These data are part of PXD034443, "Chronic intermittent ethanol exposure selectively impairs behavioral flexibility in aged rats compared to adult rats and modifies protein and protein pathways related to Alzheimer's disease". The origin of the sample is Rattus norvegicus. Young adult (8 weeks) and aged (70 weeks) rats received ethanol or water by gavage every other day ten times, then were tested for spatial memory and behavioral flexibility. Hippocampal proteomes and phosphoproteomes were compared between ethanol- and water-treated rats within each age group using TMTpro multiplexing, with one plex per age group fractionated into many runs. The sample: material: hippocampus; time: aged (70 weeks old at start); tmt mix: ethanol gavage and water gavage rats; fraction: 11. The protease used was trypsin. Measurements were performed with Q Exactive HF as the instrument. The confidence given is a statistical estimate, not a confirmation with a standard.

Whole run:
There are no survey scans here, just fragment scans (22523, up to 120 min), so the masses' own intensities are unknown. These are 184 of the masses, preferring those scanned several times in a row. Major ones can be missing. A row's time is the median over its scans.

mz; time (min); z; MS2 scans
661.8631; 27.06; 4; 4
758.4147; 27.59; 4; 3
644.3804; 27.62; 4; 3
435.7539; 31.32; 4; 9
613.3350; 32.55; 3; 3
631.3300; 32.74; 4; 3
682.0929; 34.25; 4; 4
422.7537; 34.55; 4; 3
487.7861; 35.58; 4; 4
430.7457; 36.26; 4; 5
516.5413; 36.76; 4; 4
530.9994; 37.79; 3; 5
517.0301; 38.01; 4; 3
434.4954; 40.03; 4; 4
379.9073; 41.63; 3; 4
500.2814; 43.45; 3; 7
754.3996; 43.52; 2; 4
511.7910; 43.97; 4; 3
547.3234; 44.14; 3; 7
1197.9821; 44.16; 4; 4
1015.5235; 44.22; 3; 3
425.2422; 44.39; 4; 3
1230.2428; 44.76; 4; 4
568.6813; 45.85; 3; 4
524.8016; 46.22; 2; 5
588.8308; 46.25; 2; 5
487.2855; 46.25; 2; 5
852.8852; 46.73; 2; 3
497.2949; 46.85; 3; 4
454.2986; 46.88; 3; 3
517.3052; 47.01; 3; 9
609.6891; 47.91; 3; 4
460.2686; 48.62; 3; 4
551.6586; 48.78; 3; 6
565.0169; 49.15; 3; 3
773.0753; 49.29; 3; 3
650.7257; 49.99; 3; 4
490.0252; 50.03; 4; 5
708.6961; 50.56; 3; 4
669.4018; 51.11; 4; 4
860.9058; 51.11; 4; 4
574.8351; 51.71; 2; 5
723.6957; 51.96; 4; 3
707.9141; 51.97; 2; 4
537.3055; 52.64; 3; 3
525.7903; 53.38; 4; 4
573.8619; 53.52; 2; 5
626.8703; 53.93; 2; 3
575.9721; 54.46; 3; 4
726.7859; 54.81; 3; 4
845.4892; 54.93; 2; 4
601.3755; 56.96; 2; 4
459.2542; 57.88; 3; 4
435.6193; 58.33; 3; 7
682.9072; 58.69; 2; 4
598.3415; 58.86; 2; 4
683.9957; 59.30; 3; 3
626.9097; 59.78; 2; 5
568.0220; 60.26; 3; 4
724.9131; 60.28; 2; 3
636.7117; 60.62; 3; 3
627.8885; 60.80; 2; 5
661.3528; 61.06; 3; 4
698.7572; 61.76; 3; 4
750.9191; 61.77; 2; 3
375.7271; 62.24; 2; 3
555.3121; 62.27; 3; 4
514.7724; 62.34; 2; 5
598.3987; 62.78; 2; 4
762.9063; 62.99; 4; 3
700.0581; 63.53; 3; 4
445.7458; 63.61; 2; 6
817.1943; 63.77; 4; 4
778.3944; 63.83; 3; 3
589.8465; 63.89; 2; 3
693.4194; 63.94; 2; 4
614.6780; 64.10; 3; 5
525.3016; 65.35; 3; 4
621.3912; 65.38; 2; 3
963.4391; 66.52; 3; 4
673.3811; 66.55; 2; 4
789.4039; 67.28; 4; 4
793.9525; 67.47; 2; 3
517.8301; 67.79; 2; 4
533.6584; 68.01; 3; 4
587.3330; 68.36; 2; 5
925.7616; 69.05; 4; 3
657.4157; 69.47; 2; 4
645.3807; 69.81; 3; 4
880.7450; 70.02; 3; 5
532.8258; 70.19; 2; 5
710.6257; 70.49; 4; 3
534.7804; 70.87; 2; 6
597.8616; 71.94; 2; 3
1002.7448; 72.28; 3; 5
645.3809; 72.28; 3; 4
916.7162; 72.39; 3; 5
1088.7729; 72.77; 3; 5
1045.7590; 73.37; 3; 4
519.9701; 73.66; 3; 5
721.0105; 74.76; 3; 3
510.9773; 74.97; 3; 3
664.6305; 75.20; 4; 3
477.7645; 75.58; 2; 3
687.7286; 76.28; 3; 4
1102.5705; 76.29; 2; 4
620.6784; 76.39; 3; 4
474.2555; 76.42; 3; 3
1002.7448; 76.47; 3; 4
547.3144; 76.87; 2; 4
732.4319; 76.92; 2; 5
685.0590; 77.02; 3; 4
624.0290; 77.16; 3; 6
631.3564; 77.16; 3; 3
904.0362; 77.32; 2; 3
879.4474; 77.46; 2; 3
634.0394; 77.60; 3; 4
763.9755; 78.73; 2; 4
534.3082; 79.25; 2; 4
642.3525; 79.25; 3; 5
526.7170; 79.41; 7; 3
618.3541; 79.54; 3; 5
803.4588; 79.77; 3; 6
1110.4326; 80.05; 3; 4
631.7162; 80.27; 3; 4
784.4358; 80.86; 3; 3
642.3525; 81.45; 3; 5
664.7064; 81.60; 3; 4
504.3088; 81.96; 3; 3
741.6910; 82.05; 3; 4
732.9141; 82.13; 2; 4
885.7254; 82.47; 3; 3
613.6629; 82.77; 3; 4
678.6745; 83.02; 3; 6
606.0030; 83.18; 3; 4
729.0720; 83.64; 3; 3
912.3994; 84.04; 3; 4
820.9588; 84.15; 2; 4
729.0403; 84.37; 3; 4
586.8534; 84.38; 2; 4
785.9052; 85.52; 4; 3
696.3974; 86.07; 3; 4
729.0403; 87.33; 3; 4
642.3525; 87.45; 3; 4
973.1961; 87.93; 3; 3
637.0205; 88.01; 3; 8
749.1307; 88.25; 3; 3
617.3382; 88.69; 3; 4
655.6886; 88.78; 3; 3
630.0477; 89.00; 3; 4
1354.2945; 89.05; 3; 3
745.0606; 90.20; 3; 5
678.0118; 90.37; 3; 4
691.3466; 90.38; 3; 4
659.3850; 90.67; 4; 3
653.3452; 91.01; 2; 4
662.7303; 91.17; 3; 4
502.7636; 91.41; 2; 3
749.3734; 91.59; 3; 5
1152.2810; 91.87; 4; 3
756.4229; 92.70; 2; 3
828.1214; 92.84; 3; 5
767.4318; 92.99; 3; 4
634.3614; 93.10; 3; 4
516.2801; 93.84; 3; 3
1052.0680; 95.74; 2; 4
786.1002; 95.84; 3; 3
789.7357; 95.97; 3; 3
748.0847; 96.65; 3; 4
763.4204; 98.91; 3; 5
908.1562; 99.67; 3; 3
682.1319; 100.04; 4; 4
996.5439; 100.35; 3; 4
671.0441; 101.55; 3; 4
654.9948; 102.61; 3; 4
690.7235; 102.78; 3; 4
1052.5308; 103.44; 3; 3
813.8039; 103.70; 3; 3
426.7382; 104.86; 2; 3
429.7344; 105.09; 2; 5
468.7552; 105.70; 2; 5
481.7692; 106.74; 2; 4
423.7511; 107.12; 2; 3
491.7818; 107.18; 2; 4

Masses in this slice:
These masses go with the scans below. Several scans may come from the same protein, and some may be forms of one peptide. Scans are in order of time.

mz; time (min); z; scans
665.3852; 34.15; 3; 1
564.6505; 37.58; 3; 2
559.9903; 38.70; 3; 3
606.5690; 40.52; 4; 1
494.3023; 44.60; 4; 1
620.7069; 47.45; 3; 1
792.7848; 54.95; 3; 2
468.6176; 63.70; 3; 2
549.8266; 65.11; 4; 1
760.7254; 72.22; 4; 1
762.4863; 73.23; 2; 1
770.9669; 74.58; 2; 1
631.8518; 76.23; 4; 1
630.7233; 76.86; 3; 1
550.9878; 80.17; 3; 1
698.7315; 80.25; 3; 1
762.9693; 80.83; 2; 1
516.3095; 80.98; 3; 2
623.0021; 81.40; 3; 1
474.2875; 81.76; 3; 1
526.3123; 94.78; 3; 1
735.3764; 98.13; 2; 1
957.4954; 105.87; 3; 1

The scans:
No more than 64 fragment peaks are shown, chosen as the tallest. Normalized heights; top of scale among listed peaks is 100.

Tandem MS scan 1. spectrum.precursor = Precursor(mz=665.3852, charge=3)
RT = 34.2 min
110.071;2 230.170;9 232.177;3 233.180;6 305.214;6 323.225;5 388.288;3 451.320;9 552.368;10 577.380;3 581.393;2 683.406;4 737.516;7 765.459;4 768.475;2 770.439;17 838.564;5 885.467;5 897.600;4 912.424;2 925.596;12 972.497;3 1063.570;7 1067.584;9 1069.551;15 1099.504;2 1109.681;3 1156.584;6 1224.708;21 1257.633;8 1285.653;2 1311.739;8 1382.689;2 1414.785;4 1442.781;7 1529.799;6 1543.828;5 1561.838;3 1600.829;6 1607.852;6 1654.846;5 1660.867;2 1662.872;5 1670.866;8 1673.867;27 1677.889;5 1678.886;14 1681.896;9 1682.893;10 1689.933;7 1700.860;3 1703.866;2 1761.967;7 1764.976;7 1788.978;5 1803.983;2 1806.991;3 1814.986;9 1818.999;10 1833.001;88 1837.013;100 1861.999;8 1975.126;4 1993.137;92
Proposed sequence: (+304.21)-K(+304.21)TSPSDSMTK(+304.21)
Confidence: almost certain, 99%
Peaks accounted for: whole tag 305.21, y(1)+ 451.32, y(2)+ 552.37, y(3)+ 683.41, b(1)+ 737.52, y(4)+ 770.44, b(2)+ 838.56, y(5)+ 885.47, a(3)+ 897.60, b(3)+ 925.60, y(6)+ 972.50, y(7)+ 1069.55, b(5)+ 1109.68, y(8)+ 1156.58, b(6)+ 1224.71, y(9)+ 1257.63, b(7)+ 1311.74, a(8)+ 1414.79, b(8)+ 1442.78, b(9)+ 1543.83

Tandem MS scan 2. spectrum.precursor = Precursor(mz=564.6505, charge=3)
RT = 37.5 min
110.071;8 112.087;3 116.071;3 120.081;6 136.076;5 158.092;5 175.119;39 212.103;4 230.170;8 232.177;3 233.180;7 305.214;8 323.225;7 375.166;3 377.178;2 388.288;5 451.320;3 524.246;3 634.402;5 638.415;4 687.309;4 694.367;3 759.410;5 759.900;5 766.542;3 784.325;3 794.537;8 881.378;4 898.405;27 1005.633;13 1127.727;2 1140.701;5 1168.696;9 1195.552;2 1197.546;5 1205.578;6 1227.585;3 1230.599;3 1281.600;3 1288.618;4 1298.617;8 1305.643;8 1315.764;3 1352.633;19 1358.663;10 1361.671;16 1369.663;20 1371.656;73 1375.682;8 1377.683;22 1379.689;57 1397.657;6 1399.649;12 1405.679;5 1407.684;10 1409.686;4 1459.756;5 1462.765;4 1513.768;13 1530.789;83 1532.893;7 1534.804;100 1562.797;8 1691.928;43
Proposed sequence: (+304.21)-GK(+304.21)PNYFSDR
Confidence: almost certain, 99%
Peaks accounted for: imm. R-NH3 112.09, imm. F 120.08, imm. Y 136.08, y(1)-NH3+ 158.09, y(1)+ 175.12, whole tag 305.21, y(3)+ 377.18, y(4)+ 524.25, y(5)+ 687.31, b(8)++ 759.41, a(2)+ 766.54, y(6)-NH3+ 784.33, b(2)+ 794.54, y(7)-NH3+ 881.38, y(7)+ 898.41, b(4)+ 1005.63, a(5)+ 1140.70, b(5)+ 1168.70, b(6)+ 1315.76, p+ 1691.93

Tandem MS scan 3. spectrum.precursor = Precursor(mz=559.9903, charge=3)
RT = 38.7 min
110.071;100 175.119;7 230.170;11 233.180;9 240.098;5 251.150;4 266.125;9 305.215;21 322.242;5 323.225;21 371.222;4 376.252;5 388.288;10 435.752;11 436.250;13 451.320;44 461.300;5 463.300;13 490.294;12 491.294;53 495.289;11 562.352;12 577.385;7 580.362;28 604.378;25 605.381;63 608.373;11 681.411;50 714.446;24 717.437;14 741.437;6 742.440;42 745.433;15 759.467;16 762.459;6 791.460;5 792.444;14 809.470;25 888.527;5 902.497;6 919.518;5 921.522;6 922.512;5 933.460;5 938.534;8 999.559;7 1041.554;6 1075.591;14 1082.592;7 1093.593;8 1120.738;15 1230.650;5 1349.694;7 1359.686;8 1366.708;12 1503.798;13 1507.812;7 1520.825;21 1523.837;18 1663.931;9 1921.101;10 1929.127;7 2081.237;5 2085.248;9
Proposed sequence: (+304.21)-WLHQQTEK(+304.21)
Confidence: almost certain, 99%
Peaks accounted for: imm. H 110.07, internal LH 251.15, internal HQ 266.13, whole tag 305.22, b(3)++ 371.22, y(1)+ 451.32, a(1)+ 463.30, b(1)+ 491.29, y(2)-H2O+ 562.35, y(2)+ 580.36, b(2)+ 604.38, y(3)+ 681.41, b(3)+ 741.44, y(4)-H2O+ 791.46, y(4)-NH3+ 792.44, y(4)+ 809.47, y(5)-H2O+ 919.52

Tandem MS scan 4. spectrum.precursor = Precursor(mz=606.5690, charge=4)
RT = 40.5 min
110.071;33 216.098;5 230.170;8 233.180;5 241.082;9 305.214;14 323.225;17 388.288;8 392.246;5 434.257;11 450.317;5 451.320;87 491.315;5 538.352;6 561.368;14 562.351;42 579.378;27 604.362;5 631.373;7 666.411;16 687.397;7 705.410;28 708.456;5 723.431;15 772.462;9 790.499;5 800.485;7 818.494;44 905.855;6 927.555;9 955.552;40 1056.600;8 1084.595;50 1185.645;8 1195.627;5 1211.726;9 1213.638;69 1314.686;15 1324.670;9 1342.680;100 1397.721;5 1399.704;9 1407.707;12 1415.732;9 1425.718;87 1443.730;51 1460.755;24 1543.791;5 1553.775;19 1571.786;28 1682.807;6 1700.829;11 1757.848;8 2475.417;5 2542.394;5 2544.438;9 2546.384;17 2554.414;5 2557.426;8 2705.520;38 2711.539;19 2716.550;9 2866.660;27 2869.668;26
Proposed sequence: (+304.21)-ELGTLHEEETQEGSQK(+304.21)
Confidence: almost certain, 99%
Peaks accounted for: imm. H 110.07, internal SQ 216.10, whole tag 305.21, b(1)+ 434.26, y(1)+ 451.32, y(2)-H2O+ 561.37, y(2)-NH3+ 562.35, y(2)+ 579.38, b(3)+ 604.36, y(3)+ 666.41, b(4)-H2O+ 687.40, b(4)+ 705.41, y(4)+ 723.43, a(5)+ 790.50, b(5)-H2O+ 800.49, b(5)+ 818.49, a(6)+ 927.56, b(6)+ 955.55, a(7)+ 1056.60, b(7)+ 1084.60, a(8)+ 1185.65, b(8)-H2O+ 1195.63, b(8)+ 1213.64, a(9)+ 1314.69, b(9)-H2O+ 1324.67, b(9)+ 1342.68, a(10)+ 1415.73, b(10)-H2O+ 1425.72, b(10)+ 1443.73, a(11)+ 1543.79, b(11)-H2O+ 1553.78, b(11)+ 1571.79, b(12)-H2O+ 1682.81, b(12)+ 1700.83, b(13)+ 1757.85

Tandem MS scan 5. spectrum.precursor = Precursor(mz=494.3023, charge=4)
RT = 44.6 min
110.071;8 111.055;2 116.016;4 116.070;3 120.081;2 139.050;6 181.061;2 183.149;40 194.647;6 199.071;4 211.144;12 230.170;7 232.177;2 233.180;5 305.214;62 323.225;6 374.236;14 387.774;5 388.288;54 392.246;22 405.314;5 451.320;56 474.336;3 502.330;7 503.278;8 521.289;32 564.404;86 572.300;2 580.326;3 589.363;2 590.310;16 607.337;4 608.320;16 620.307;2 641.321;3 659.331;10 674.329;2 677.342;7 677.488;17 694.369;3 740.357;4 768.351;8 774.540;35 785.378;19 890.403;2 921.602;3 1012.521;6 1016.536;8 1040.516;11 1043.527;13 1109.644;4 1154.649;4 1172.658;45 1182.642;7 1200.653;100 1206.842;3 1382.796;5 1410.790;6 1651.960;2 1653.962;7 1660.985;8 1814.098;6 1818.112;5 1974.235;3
Proposed sequence: (+304.21)-SESC(+57.02)K(+304.21)PILK(+304.21)
Confidence: almost certain, 99%
Peaks accounted for: internal PI-CO 183.15, internal PI 211.14, whole tag 305.21, y(4)++ 387.77, b(1)+ 392.25, y(1)+ 451.32, b(2)-H2O+ 503.28, b(2)+ 521.29, y(2)+ 564.40, a(3)+ 580.33, b(3)-H2O+ 590.31, b(3)+ 608.32, y(3)+ 677.49, a(4)+ 740.36, b(4)+ 768.35, y(4)+ 774.54, a(5)+ 1172.66, b(5)-H2O+ 1182.64, b(5)+ 1200.65, y(5)+ 1206.84, a(7)+ 1382.80, b(7)+ 1410.79

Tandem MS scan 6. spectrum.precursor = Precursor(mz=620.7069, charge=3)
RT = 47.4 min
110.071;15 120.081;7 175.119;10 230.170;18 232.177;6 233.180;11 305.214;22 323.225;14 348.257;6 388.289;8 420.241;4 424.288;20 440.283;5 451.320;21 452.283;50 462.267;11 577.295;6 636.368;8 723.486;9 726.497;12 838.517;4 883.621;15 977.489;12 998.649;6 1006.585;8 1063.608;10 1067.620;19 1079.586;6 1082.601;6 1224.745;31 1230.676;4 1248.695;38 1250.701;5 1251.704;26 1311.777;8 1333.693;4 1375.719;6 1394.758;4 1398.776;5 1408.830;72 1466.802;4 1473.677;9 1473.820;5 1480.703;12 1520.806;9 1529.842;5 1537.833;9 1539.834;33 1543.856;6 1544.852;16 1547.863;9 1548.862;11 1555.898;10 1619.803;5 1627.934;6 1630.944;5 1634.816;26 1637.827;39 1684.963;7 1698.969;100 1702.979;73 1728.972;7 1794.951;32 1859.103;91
Proposed sequence: (+304.21)-FPSPEDK(+304.21)K(+304.21)
Confidence: almost certain, 99%
Peaks accounted for: imm. F 120.08, whole tag 305.21, a(1)+ 424.29, y(1)+ 451.32, b(1)+ 452.28, b(3)+ 636.37, y(2)+ 883.62, b(6)+ 977.49, y(3)+ 998.65, y(5)+ 1224.75, y(6)+ 1311.78, y(7)+ 1408.83

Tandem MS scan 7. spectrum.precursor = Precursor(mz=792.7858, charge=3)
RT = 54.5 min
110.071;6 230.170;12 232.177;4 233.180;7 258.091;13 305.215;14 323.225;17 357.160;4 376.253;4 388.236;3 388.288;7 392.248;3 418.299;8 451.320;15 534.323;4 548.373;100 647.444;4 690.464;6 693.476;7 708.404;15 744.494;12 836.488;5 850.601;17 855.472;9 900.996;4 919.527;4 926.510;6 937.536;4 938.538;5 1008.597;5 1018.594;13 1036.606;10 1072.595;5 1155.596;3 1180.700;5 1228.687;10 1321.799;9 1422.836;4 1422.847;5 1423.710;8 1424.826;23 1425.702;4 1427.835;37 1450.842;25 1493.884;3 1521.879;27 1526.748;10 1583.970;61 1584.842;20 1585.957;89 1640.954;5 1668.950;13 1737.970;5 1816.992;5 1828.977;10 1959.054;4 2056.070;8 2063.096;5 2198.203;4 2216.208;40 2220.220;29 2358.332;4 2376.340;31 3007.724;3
Proposed sequence: (+304.21)-LK(+304.21)PSGTEEAFC(+57.02)PK(+304.21)
Confidence: almost certain, 99%
Peaks accounted for: whole tag 305.22, b(1)+ 418.30, y(1)+ 451.32, y(2)+ 548.37, y(3)+ 708.40, b(2)+ 850.60, y(4)+ 855.47, y(5)+ 926.51, b(7)+ 1321.80, a(8)+ 1422.85, b(8)+ 1450.84, a(9)+ 1493.88, b(9)+ 1521.88, y(11)+ 1526.75, a(10)+ 1640.95, b(10)+ 1668.95, b(11)+ 1828.98, y(12)+ 1959.05, p+ 2376.34

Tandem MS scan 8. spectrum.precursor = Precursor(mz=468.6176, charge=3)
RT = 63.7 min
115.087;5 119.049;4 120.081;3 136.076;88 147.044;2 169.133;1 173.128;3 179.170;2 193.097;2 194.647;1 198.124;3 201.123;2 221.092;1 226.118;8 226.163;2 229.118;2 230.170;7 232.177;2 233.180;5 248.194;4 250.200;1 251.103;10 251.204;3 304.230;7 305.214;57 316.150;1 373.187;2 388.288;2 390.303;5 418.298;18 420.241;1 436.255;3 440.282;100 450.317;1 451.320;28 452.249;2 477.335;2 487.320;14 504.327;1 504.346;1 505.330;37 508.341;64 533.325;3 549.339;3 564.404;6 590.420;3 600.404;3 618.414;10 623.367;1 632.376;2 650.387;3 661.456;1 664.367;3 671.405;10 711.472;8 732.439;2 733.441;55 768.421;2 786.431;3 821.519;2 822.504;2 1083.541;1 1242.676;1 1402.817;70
Proposed sequence: (+304.21)-LSLDYGK(+304.21)
Confidence: almost certain, 99%
Peaks accounted for: imm. Y 136.08, internal SL-CO 173.13, internal YG-CO 193.10, internal SL 201.12, internal YG 221.09, y(1)++ 226.16, internal LD 229.12, whole tag 305.21, internal SLD 316.15, a(1)+ 390.30, b(1)+ 418.30, y(1)+ 451.32, a(2)+ 477.34, b(2)-H2O+ 487.32, b(2)+ 505.33, y(2)+ 508.34, a(3)+ 590.42, b(3)-H2O+ 600.40, b(3)+ 618.41, y(3)+ 671.41, b(4)+ 733.44, y(4)-H2O+ 768.42, y(4)+ 786.43

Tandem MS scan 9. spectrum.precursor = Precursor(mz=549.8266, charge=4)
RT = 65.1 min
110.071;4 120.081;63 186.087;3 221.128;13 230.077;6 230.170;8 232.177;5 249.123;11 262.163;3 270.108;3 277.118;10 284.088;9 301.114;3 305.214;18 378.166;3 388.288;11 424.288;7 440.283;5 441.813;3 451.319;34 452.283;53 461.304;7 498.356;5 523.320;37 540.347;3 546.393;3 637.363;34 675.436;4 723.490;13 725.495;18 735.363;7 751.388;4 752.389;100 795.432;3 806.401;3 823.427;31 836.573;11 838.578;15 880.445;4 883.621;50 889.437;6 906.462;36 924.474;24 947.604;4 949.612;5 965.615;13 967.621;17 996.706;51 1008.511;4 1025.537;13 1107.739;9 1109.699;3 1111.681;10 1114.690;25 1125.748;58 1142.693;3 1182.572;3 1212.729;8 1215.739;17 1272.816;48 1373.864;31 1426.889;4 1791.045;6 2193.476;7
Proposed sequence: (+304.21)-FANDATFEIK(+304.21)K(+304.21)
Confidence: almost certain, 99%
Peaks accounted for: imm. F 120.08, internal AN 186.09, internal TF-CO 221.13, internal ND 230.08, internal TF 249.12, internal FE 277.12, internal AND 301.11, whole tag 305.21, internal TFE 378.17, a(1)+ 424.29, y(1)+ 451.32, b(1)+ 452.28, b(2)+ 523.32, internal IK(+304.21) 546.39, b(3)+ 637.36, internal EIK(+304.21) 675.44, b(4)-NH3+ 735.36, b(4)+ 752.39, a(5)+ 795.43, b(5)-NH3+ 806.40, b(5)+ 823.43, y(2)+ 883.62, b(6)-H2O+ 906.46, b(6)+ 924.47, y(3)+ 996.71, y(4)-H2O+ 1107.74, y(4)+ 1125.75, b(8)-H2O+ 1182.57, y(5)+ 1272.82, y(6)+ 1373.86, y(7)-H2O+ 1426.89

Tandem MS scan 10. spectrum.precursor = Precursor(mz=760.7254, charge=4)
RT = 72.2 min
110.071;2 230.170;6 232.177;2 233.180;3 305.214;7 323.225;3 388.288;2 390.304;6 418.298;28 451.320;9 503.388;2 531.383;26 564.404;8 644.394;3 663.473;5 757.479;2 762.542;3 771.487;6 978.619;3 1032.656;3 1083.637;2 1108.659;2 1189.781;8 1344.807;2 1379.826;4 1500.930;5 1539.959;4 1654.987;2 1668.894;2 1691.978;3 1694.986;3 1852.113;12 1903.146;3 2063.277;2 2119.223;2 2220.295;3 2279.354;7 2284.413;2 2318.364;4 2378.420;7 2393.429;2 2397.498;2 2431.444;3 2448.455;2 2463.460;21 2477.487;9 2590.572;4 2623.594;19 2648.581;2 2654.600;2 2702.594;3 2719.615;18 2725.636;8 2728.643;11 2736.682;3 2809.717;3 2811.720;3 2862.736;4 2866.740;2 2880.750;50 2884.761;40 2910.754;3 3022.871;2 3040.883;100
Proposed sequence: (+304.21)-LPELK(+304.21)PVDK(+304.21)ESEVVLK(+304.21)
Confidence: almost certain, 99%
Peaks accounted for: whole tag 305.21, a(1)+ 390.30, b(1)+ 418.30, y(1)+ 451.32, y(2)+ 564.40, b(3)+ 644.39, y(3)+ 663.47, b(4)+ 757.48, y(4)+ 762.54, y(6)+ 978.62, b(5)+ 1189.78, b(8)+ 1500.93, y(8)+ 1539.96, y(9)+ 1654.99

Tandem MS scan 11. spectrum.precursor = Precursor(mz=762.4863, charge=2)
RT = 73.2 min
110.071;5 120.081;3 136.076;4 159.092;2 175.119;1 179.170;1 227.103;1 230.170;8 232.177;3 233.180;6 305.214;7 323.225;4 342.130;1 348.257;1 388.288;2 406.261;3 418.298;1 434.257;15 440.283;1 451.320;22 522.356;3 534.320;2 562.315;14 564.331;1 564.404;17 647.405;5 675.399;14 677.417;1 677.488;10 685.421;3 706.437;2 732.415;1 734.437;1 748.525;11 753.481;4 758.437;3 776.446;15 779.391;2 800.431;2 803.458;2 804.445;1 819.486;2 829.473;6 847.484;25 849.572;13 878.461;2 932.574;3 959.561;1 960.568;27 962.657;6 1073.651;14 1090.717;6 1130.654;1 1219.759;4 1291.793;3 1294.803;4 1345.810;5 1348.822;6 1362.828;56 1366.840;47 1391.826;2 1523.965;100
Proposed sequence: (+304.21)-EQLTAILK(+304.21)
Confidence: almost certain, 99%
Peaks accounted for: whole tag 305.21, a(1)+ 406.26, b(1)+ 434.26, y(1)+ 451.32, a(2)+ 534.32, b(2)+ 562.32, y(2)+ 564.40, a(3)+ 647.41, b(3)+ 675.40, y(3)+ 677.49, y(4)+ 748.53, p-H2O++ 753.48, b(4)-H2O+ 758.44, b(4)+ 776.45, a(5)+ 819.49, b(5)-H2O+ 829.47, b(5)+ 847.48, y(5)+ 849.57, a(6)+ 932.57, b(6)+ 960.57, y(6)+ 962.66, b(7)+ 1073.65, y(7)+ 1090.72, p+ 1523.97

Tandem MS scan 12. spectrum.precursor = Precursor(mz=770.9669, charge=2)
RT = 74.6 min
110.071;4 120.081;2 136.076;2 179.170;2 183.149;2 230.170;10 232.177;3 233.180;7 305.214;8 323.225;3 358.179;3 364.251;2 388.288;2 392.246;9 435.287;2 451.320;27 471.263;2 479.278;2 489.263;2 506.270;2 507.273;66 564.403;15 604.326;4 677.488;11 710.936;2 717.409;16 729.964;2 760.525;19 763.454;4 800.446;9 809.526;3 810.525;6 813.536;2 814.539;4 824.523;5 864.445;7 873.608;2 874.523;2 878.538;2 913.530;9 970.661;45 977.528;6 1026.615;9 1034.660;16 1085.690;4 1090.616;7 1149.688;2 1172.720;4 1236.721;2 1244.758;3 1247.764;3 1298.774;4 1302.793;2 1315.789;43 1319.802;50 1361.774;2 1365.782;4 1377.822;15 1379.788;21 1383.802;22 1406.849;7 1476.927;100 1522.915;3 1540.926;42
Proposed sequence: (+304.21)-SDPIM(+15.99)LLK(+304.21)
Confidence: almost certain, 99%
Peaks accounted for: whole tag 305.21, internal PIM(+15.99) 358.18, a(1)+ 364.25, b(1)+ 392.25, y(1)+ 451.32, internal PIM(+15.99)L 471.26, a(2)+ 479.28, b(2)-H2O+ 489.26, b(2)+ 507.27, y(2)+ 564.40, b(3)+ 604.33, y(3)+ 677.49, b(4)+ 717.41, y(4)-CH4SO+ 760.53, b(5)-CH4SO+ 800.45, y(4)+ 824.52, b(5)+ 864.45, y(5)-CH4SO+ 873.61, b(6)-CH4SO+ 913.53, y(6)-CH4SO+ 970.66, b(6)+ 977.53, b(7)-CH4SO+ 1026.62, y(6)+ 1034.66, y(7)-CH4SO+ 1085.69, b(7)+ 1090.62, y(7)+ 1149.69, p+ 1540.93

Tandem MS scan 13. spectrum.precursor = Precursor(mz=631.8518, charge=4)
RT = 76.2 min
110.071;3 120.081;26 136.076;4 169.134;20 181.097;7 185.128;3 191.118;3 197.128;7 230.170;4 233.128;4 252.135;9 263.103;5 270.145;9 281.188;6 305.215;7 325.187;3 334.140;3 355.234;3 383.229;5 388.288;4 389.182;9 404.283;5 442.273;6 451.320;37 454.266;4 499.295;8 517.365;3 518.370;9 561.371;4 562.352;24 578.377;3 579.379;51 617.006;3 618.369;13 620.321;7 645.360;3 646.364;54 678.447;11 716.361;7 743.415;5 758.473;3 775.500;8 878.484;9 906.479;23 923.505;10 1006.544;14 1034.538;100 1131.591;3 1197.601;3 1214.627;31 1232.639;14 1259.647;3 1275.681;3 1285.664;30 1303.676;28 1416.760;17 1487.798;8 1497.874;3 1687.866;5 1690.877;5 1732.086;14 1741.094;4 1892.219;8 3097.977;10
Proposed sequence: (+304.21)-HGFPYQPTALAFDPVQK(+304.21)
Confidence: almost certain, 99%
Peaks accounted for: imm. H 110.07, imm. F 120.08, imm. Y 136.08, internal PV-CO 169.13, internal AL 185.13, internal PV 197.13, internal PTA-H2O 252.14, internal FD 263.10, internal PTA 270.15, whole tag 305.22, internal PVQ 325.19, internal AFD 334.14, internal PTAL 383.23, internal PYQ 389.18, b(1)+ 442.27, y(1)+ 451.32, internal PTALA 454.27, b(2)+ 499.30, y(2)-H2O+ 561.37, y(2)-NH3+ 562.35, y(2)+ 579.38, a(3)+ 618.37, b(3)+ 646.36, y(3)+ 678.45, b(4)+ 743.42, y(4)-NH3+ 758.47, y(4)+ 775.50, a(5)+ 878.48, b(5)+ 906.48, a(6)+ 1006.54, b(6)+ 1034.54, b(7)+ 1131.59, b(8)-H2O+ 1214.63, b(8)+ 1232.64, a(9)+ 1275.68, b(9)-H2O+ 1285.66, b(9)+ 1303.68, b(10)+ 1416.76, b(11)+ 1487.80

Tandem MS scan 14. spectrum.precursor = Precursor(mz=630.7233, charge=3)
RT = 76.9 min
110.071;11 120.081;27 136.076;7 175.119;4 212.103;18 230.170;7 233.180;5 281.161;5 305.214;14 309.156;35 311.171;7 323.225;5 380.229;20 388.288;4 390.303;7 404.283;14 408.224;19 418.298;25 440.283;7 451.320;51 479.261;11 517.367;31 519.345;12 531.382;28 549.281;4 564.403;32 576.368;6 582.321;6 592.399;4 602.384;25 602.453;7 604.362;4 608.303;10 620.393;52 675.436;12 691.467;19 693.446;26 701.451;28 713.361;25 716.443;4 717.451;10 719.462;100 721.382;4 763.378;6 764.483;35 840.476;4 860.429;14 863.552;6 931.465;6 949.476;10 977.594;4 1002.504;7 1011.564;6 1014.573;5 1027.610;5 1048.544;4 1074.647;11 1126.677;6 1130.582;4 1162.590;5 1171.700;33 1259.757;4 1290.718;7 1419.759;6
Proposed sequence: (+304.21)-LTTVPPNVAELK(+304.21)
Confidence: almost certain, 99%
Peaks accounted for: internal PN 212.10, whole tag 305.21, internal PPN 309.16, internal PNV 311.17, a(1)+ 390.30, internal VPPN 408.22, b(1)+ 418.30, y(1)+ 451.32, internal PPNVA 479.26, b(2)+ 519.35, y(2)+ 564.40, a(3)+ 592.40, b(3)-H2O+ 602.38, internal PPNVAE 608.30, b(3)+ 620.39, y(3)-H2O+ 675.44, a(4)+ 691.47, y(3)+ 693.45, b(4)-H2O+ 701.45, b(4)+ 719.46, y(4)+ 764.48, y(5)+ 863.55, y(6)+ 977.59, b(7)+ 1027.61, y(7)+ 1074.65, b(8)+ 1126.68, y(8)+ 1171.70

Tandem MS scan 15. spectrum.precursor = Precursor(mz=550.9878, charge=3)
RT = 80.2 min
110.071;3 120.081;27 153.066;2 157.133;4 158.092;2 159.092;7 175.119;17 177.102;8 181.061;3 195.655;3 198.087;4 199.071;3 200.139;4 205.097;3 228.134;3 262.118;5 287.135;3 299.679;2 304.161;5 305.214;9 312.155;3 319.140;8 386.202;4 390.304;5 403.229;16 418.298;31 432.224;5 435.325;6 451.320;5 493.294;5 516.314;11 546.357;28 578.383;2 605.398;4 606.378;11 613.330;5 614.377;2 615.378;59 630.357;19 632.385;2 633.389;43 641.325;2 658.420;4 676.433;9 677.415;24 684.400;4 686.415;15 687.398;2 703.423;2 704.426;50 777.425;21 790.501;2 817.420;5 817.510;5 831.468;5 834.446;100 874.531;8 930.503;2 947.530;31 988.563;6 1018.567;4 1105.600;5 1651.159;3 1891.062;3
Proposed sequence: (+304.21)-LQSAIGFNIVER
Confidence: almost certain, 99%
Peaks accounted for: imm. F 120.08, y(1)-NH3+ 158.09, y(1)+ 175.12, internal GF-CO 177.10, internal NI-CO 200.14, internal GF 205.10, internal NI 228.13, internal FN 262.12, y(2)-NH3+ 287.14, y(2)+ 304.16, whole tag 305.21, internal GFN 319.14, y(3)-NH3+ 386.20, a(1)+ 390.30, y(3)+ 403.23, b(1)+ 418.30, internal IGFN 432.22, y(4)+ 516.31, b(2)+ 546.36, a(3)+ 605.40, y(5)-NH3+ 613.33, b(3)-H2O+ 615.38, y(5)+ 630.36, b(3)+ 633.39, a(4)+ 676.43, b(4)-H2O+ 686.42, b(4)-NH3+ 687.40, b(4)+ 704.43, y(6)+ 777.43, y(7)-NH3+ 817.42, b(5)+ 817.51, y(7)+ 834.45, b(6)+ 874.53, y(8)-NH3+ 930.50, y(8)+ 947.53, y(9)+ 1018.57, y(10)+ 1105.60

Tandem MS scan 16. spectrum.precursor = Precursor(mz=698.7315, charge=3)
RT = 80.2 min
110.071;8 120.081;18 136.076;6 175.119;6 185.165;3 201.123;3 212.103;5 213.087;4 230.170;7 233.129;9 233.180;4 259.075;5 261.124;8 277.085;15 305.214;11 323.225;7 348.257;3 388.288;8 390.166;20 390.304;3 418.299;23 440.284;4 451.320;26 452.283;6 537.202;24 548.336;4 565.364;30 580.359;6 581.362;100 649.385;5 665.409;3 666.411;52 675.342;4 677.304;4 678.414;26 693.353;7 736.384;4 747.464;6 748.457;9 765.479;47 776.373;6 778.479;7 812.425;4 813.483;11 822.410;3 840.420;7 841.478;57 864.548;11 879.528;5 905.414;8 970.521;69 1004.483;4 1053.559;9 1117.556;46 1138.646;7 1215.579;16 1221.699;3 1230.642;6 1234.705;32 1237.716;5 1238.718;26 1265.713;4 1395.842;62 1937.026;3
Proposed sequence: (+304.21)-IYPYEM(+15.99)LVVTNK(+304.21)
Confidence: almost certain, 99%
Peaks accounted for: imm. Y 136.08, internal VT 201.12, internal YP-CO 233.13, internal EM(+15.99)-H2O 259.08, internal YP 261.12, internal EM(+15.99) 277.09, whole tag 305.21, internal PYE 390.17, a(1)+ 390.30, b(1)+ 418.30, y(1)+ 451.32, internal PYEM(+15.99) 537.20, y(2)-NH3+ 548.34, y(2)+ 565.36, b(2)+ 581.36, y(3)-NH3+ 649.39, y(3)+ 666.41, b(3)+ 678.41, y(4)-H2O+ 747.46, y(4)-NH3+ 748.46, y(4)+ 765.48, a(4)+ 813.48, b(4)+ 841.48, y(5)+ 864.55, b(5)+ 970.52, b(6)-CH4SO+ 1053.56, b(6)+ 1117.56, b(7)+ 1230.64, b(8)-CH4SO+ 1265.71

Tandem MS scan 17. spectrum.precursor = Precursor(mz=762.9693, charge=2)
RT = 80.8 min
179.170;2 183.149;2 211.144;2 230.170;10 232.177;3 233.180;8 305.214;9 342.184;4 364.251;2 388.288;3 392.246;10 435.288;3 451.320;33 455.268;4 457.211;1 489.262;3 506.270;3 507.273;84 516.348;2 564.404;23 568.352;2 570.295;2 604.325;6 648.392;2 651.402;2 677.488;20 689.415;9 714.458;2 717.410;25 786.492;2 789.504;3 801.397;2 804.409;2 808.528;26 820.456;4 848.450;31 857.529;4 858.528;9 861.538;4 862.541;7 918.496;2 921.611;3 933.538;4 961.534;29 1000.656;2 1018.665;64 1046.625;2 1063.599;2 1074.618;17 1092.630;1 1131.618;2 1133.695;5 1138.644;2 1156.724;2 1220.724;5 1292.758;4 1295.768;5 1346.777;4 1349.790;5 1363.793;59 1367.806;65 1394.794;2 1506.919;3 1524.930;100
Against scan 12, the neutral mass is about 16.00 Da lighter. Recurring here: scan 12's b(1)+, b(2)+, b(3)+, b(4)+, y(1)+, y(2)+ and y(3)+. Moved by the same mass: that scan's b(5)+ to 848.45, b(6)+ to 961.53, b(7)+ to 1074.62, y(4)+ to 808.53, y(6)+ to 1018.67.
Proposed sequence: (+304.21)-SDPIMLLK(+304.21)
Confidence: almost certain, 99%
Peaks accounted for: internal PI-CO 183.15, internal PI 211.14, whole tag 305.21, internal PIM 342.18, a(1)+ 364.25, b(1)+ 392.25, y(1)+ 451.32, internal PIML 455.27, internal DPIM 457.21, b(2)-H2O+ 489.26, b(2)+ 507.27, y(2)+ 564.40, internal PIMLL 568.35, b(3)+ 604.33, y(3)+ 677.49, a(4)+ 689.42, b(4)+ 717.41, y(4)+ 808.53, a(5)+ 820.46, b(5)+ 848.45, y(5)+ 921.61, a(6)+ 933.54, b(6)+ 961.53, y(6)+ 1018.67, a(7)+ 1046.63, b(7)+ 1074.62, y(7)+ 1133.70, p+ 1524.93

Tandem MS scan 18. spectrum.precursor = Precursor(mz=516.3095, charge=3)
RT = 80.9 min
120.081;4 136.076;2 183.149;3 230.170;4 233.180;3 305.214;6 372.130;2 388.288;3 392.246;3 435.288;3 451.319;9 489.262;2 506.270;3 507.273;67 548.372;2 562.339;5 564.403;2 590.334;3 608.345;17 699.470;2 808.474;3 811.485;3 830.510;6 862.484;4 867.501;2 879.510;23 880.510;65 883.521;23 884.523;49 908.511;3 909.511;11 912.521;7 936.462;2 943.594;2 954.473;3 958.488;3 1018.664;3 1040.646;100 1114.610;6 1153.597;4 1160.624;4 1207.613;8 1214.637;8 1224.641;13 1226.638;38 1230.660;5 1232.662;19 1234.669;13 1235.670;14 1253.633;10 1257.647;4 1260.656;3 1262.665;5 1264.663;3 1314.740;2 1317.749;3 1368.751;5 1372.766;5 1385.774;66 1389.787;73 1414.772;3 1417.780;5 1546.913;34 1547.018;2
Proposed sequence: no peptide assigned

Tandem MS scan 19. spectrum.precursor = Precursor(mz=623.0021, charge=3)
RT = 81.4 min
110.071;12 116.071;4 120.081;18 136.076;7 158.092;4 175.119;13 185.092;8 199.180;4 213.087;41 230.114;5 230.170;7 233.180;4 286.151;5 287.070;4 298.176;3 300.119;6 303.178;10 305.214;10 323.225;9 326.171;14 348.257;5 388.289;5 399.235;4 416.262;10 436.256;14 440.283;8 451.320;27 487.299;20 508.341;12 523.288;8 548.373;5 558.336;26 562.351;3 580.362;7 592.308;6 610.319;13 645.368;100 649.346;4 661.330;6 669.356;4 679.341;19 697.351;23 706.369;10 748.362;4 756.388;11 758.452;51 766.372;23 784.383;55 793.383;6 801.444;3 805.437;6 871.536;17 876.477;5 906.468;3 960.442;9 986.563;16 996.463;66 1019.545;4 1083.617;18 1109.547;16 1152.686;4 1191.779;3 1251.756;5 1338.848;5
Proposed sequence: (+304.21)-MSSSSPDLLSAALGAR
Confidence: almost certain, 99%
Peaks accounted for: y(1)-NH3+ 158.09, y(1)+ 175.12, internal SP 185.09, internal PD 213.09, internal SAA 230.11, y(3)-NH3+ 286.15, internal SPD 300.12, y(3)+ 303.18, whole tag 305.21, internal PDL 326.17, y(4)-NH3+ 399.24, y(4)+ 416.26, b(1)+ 436.26, y(5)+ 487.30, b(2)+ 523.29, y(6)+ 558.34, b(3)-H2O+ 592.31, b(3)+ 610.32, y(7)+ 645.37, a(4)+ 669.36, b(4)-H2O+ 679.34, b(4)+ 697.35, a(5)+ 756.39, y(8)+ 758.45, b(5)-H2O+ 766.37, b(5)+ 784.38, y(9)+ 871.54, y(10)+ 986.56, b(7)+ 996.46, y(11)+ 1083.62, b(8)+ 1109.55

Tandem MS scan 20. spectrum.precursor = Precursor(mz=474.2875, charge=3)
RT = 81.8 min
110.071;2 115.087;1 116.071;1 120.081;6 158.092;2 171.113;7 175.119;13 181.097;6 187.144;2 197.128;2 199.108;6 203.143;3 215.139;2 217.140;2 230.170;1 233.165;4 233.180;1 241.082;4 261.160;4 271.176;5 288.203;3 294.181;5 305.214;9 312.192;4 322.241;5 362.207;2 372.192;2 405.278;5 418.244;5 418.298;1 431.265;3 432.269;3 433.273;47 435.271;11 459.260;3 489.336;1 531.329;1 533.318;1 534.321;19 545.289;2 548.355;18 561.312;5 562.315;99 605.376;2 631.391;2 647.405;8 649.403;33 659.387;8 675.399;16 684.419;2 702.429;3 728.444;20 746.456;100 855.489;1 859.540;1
Proposed sequence: (+304.21)-QELPTLFLR
Confidence: almost certain, 99%
Peaks accounted for: imm. F 120.08, y(1)-NH3+ 158.09, internal PT-CO 171.11, y(1)+ 175.12, internal PT-H2O 181.10, internal TL-CO 187.14, internal TL-H2O 197.13, internal PT 199.11, internal TL 215.14, internal LF-CO 233.17, internal LF 261.16, y(2)-NH3+ 271.18, y(2)+ 288.20, internal LPT-H2O 294.18, whole tag 305.21, internal LPT 312.19, internal TLF 362.21, a(1)+ 405.28, y(3)-NH3+ 418.24, b(1)+ 433.27, y(3)+ 435.27, internal PTLF 459.26, y(4)-NH3+ 531.33, a(2)+ 534.32, b(2)-NH3+ 545.29, y(4)+ 548.36, b(2)+ 562.32, y(5)-H2O+ 631.39, a(3)+ 647.41, y(5)+ 649.40, b(3)+ 675.40, y(6)-H2O+ 728.44, y(6)+ 746.46, b(5)-H2O+ 855.49, y(7)+ 859.54

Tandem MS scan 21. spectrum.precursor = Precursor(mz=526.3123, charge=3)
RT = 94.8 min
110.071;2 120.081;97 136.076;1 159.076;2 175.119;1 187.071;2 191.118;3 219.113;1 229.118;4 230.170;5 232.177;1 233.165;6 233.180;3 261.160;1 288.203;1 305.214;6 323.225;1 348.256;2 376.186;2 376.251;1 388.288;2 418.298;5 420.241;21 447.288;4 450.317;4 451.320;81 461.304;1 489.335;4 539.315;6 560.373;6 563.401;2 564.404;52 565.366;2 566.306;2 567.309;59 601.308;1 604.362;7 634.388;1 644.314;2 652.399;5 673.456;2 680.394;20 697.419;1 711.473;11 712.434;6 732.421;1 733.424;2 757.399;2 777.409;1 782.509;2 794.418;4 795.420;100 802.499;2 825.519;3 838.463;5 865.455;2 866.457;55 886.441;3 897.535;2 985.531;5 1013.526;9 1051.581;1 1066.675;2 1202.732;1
Proposed sequence: (+304.21)-DFIDAFLK(+304.21)
Confidence: almost certain, 99%
Peaks accounted for: imm. F 120.08, internal DA-CO 159.08, internal DA 187.07, internal AF-CO 191.12, internal AF 219.11, internal ID 229.12, internal FI-CO 233.17, internal FI 261.16, whole tag 305.21, internal FID 376.19, b(1)+ 420.24, y(1)+ 451.32, a(2)+ 539.32, y(2)+ 564.40, b(2)+ 567.31, a(3)+ 652.40, b(3)+ 680.39, y(3)+ 711.47, b(4)-H2O+ 777.41, y(4)+ 782.51, b(4)+ 795.42, a(5)+ 838.46, b(5)+ 866.46, y(5)+ 897.54, a(6)+ 985.53, b(6)+ 1013.53

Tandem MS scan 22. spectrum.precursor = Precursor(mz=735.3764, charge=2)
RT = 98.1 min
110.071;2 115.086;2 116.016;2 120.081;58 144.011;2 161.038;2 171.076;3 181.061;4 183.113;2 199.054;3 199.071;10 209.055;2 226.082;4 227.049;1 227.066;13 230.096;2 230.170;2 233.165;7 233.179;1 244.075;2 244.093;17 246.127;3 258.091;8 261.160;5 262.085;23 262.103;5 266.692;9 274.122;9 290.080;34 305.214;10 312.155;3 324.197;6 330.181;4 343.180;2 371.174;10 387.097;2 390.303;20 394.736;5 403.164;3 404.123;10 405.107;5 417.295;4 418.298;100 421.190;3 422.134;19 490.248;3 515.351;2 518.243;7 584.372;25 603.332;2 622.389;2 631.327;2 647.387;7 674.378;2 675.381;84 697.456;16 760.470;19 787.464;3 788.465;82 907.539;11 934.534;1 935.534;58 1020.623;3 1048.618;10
Proposed sequence: (+304.21)-LPC(+57.02)IFIC(+57.02)EN
Confidence: almost certain, 99%
Peaks accounted for: imm. F 120.08, internal PC(+57.02)-CO 230.10, internal IF-CO 233.17, y(2)-H2O+ 244.09, internal C(+57.02)I-CO 246.13, internal PC(+57.02) 258.09, internal IF 261.16, internal C(+57.02)E-CO 262.09, y(2)+ 262.10, internal C(+57.02)I 274.12, internal C(+57.02)E 290.08, whole tag 305.21, internal PC(+57.02)I 371.17, a(1)+ 390.30, internal IC(+57.02)E 403.16, y(3)-H2O+ 404.12, y(3)-NH3+ 405.11, b(1)+ 418.30, internal C(+57.02)IF 421.19, y(3)+ 422.13, b(2)+ 515.35, internal PC(+57.02)IF 518.24, internal PC(+57.02)IFI 631.33, a(3)+ 647.39, b(3)+ 675.38, a(4)+ 760.47, b(4)+ 788.47, a(5)+ 907.54, b(5)+ 935.53, a(6)+ 1020.62, b(6)+ 1048.62

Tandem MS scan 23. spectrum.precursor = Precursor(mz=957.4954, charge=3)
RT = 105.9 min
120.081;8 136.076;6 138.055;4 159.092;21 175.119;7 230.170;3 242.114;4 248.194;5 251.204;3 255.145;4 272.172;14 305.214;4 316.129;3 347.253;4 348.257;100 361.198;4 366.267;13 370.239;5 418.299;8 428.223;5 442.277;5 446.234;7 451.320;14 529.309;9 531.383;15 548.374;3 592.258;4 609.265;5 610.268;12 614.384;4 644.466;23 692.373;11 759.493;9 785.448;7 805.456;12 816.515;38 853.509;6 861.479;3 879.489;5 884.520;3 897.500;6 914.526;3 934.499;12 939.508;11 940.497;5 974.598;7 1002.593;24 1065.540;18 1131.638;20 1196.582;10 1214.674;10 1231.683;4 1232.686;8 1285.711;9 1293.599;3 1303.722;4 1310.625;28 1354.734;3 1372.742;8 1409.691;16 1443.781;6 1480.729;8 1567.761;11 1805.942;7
Proposed sequence: (+304.21)-LLLN(+0.98)GWETASAVNMMELYSGLPR
Confidence: almost certain, 99%
Peaks accounted for: imm. Y 136.08, imm. W 159.09, y(1)+ 175.12, y(2)-NH3+ 255.15, y(2)+ 272.17, whole tag 305.21, internal WE 316.13, b(1)+ 418.30, y(4)+ 442.28, y(5)+ 529.31, b(2)+ 531.38, b(3)+ 644.47, y(6)+ 692.37, b(4)+ 759.49, y(7)+ 805.46, b(5)+ 816.52, y(8)+ 934.50, a(6)+ 974.60, b(6)+ 1002.59, y(9)+ 1065.54, b(7)+ 1131.64, y(10)+ 1196.58, b(8)-H2O+ 1214.67, b(8)+ 1232.69, b(9)-H2O+ 1285.71, y(11)-NH3+ 1293.60, b(9)+ 1303.72, y(11)+ 1310.63, b(10)-H2O+ 1372.74, y(12)+ 1409.69, b(11)-H2O+ 1443.78, y(13)+ 1480.73, y(14)+ 1567.76, b(14)+ 1805.94

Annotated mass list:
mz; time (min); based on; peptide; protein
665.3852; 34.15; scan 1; (+304.21)-K(+304.21)TSPSDSMTK(+304.21); Rab3gap1
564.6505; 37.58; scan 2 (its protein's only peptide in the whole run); (+304.21)-GK(+304.21)PNYFSDR; Ddx3y (rests on one peptide)
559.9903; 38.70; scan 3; (+304.21)-WLHQQTEK(+304.21); Uggt1
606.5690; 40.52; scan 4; (+304.21)-ELGTLHEEETQEGSQK(+304.21); Uggt1
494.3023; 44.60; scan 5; (+304.21)-SESC(+57.02)K(+304.21)PILK(+304.21); Stxbp5l
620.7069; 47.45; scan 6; (+304.21)-FPSPEDK(+304.21)K(+304.21); Rab3gap1
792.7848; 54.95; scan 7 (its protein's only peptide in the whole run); (+304.21)-LK(+304.21)PSGTEEAFC(+57.02)PK(+304.21); Usp38 (rests on one peptide)
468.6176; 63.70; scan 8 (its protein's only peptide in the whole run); (+304.21)-LSLDYGK(+304.21); Tuba8 (rests on one peptide)
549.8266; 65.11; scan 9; (+304.21)-FANDATFEIK(+304.21)K(+304.21); Pdha1
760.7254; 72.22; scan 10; (+304.21)-LPELK(+304.21)PVDK(+304.21)ESEVVLK(+304.21); Abcf3
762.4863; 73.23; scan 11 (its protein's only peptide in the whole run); (+304.21)-EQLTAILK(+304.21); Mxra7 (rests on one peptide)
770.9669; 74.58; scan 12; (+304.21)-SDPIM(+15.99)LLK(+304.21); Pdha1
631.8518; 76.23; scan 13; (+304.21)-HGFPYQPTALAFDPVQK(+304.21); Stxbp5l
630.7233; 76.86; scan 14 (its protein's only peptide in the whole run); (+304.21)-LTTVPPNVAELK(+304.21); Rsu1 (rests on one peptide)
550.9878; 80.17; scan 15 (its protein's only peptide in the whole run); (+304.21)-LQSAIGFNIVER; Amz2 (rests on one peptide)
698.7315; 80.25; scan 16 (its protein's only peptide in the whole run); (+304.21)-IYPYEM(+15.99)LVVTNK(+304.21); Dmtn (rests on one peptide)
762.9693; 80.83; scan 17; (+304.21)-SDPIMLLK(+304.21); Pdha1
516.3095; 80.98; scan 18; unlabelled; -
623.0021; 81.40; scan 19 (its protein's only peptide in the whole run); (+304.21)-MSSSSPDLLSAALGAR; Map3k12 (rests on one peptide)
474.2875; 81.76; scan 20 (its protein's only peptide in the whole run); (+304.21)-QELPTLFLR; Uncharacterized protein C6orf136 homolog (Q6MG12) (rests on one peptide)
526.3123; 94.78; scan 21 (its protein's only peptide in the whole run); (+304.21)-DFIDAFLK(+304.21); Cyp2j3 (or a close relative) (rests on one peptide)
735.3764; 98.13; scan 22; (+304.21)-LPC(+57.02)IFIC(+57.02)EN; Pdha1
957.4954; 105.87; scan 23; (+304.21)-LLLN(+0.98)GWETASAVNMMELYSGLPR; Lcmt1

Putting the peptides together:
- Scans 1 and 6: 2 peptides of Rab3 GTPase-activating protein catalytic subunit (Fragments) (Rab3gap1, P69735). These scans cover residues 328-337 and 615-622 of its 775 residues.
- Scans 3 and 4: 2 peptides of UDP-glucose:glycoprotein glucosyltransferase 1 (Uggt1, Q9JLA3). These scans cover residues 1324-1331 and 1532-1547 of its 1551 residues.
- Scans 5 and 13: 2 peptides of Syntaxin binding protein 5L (Stxbp5l, D3ZU84). These scans cover residues 66-82 and 301-309 of its 1185 residues.
- Scans 9, 12, 17 and 22: 3 peptides of Pyruvate dehydrogenase E1 component subunit alpha, somatic form, mitochondrial (Pdha1, P26284). These scans cover residues 30-40, 216-224 and 314-321 of its 390 residues.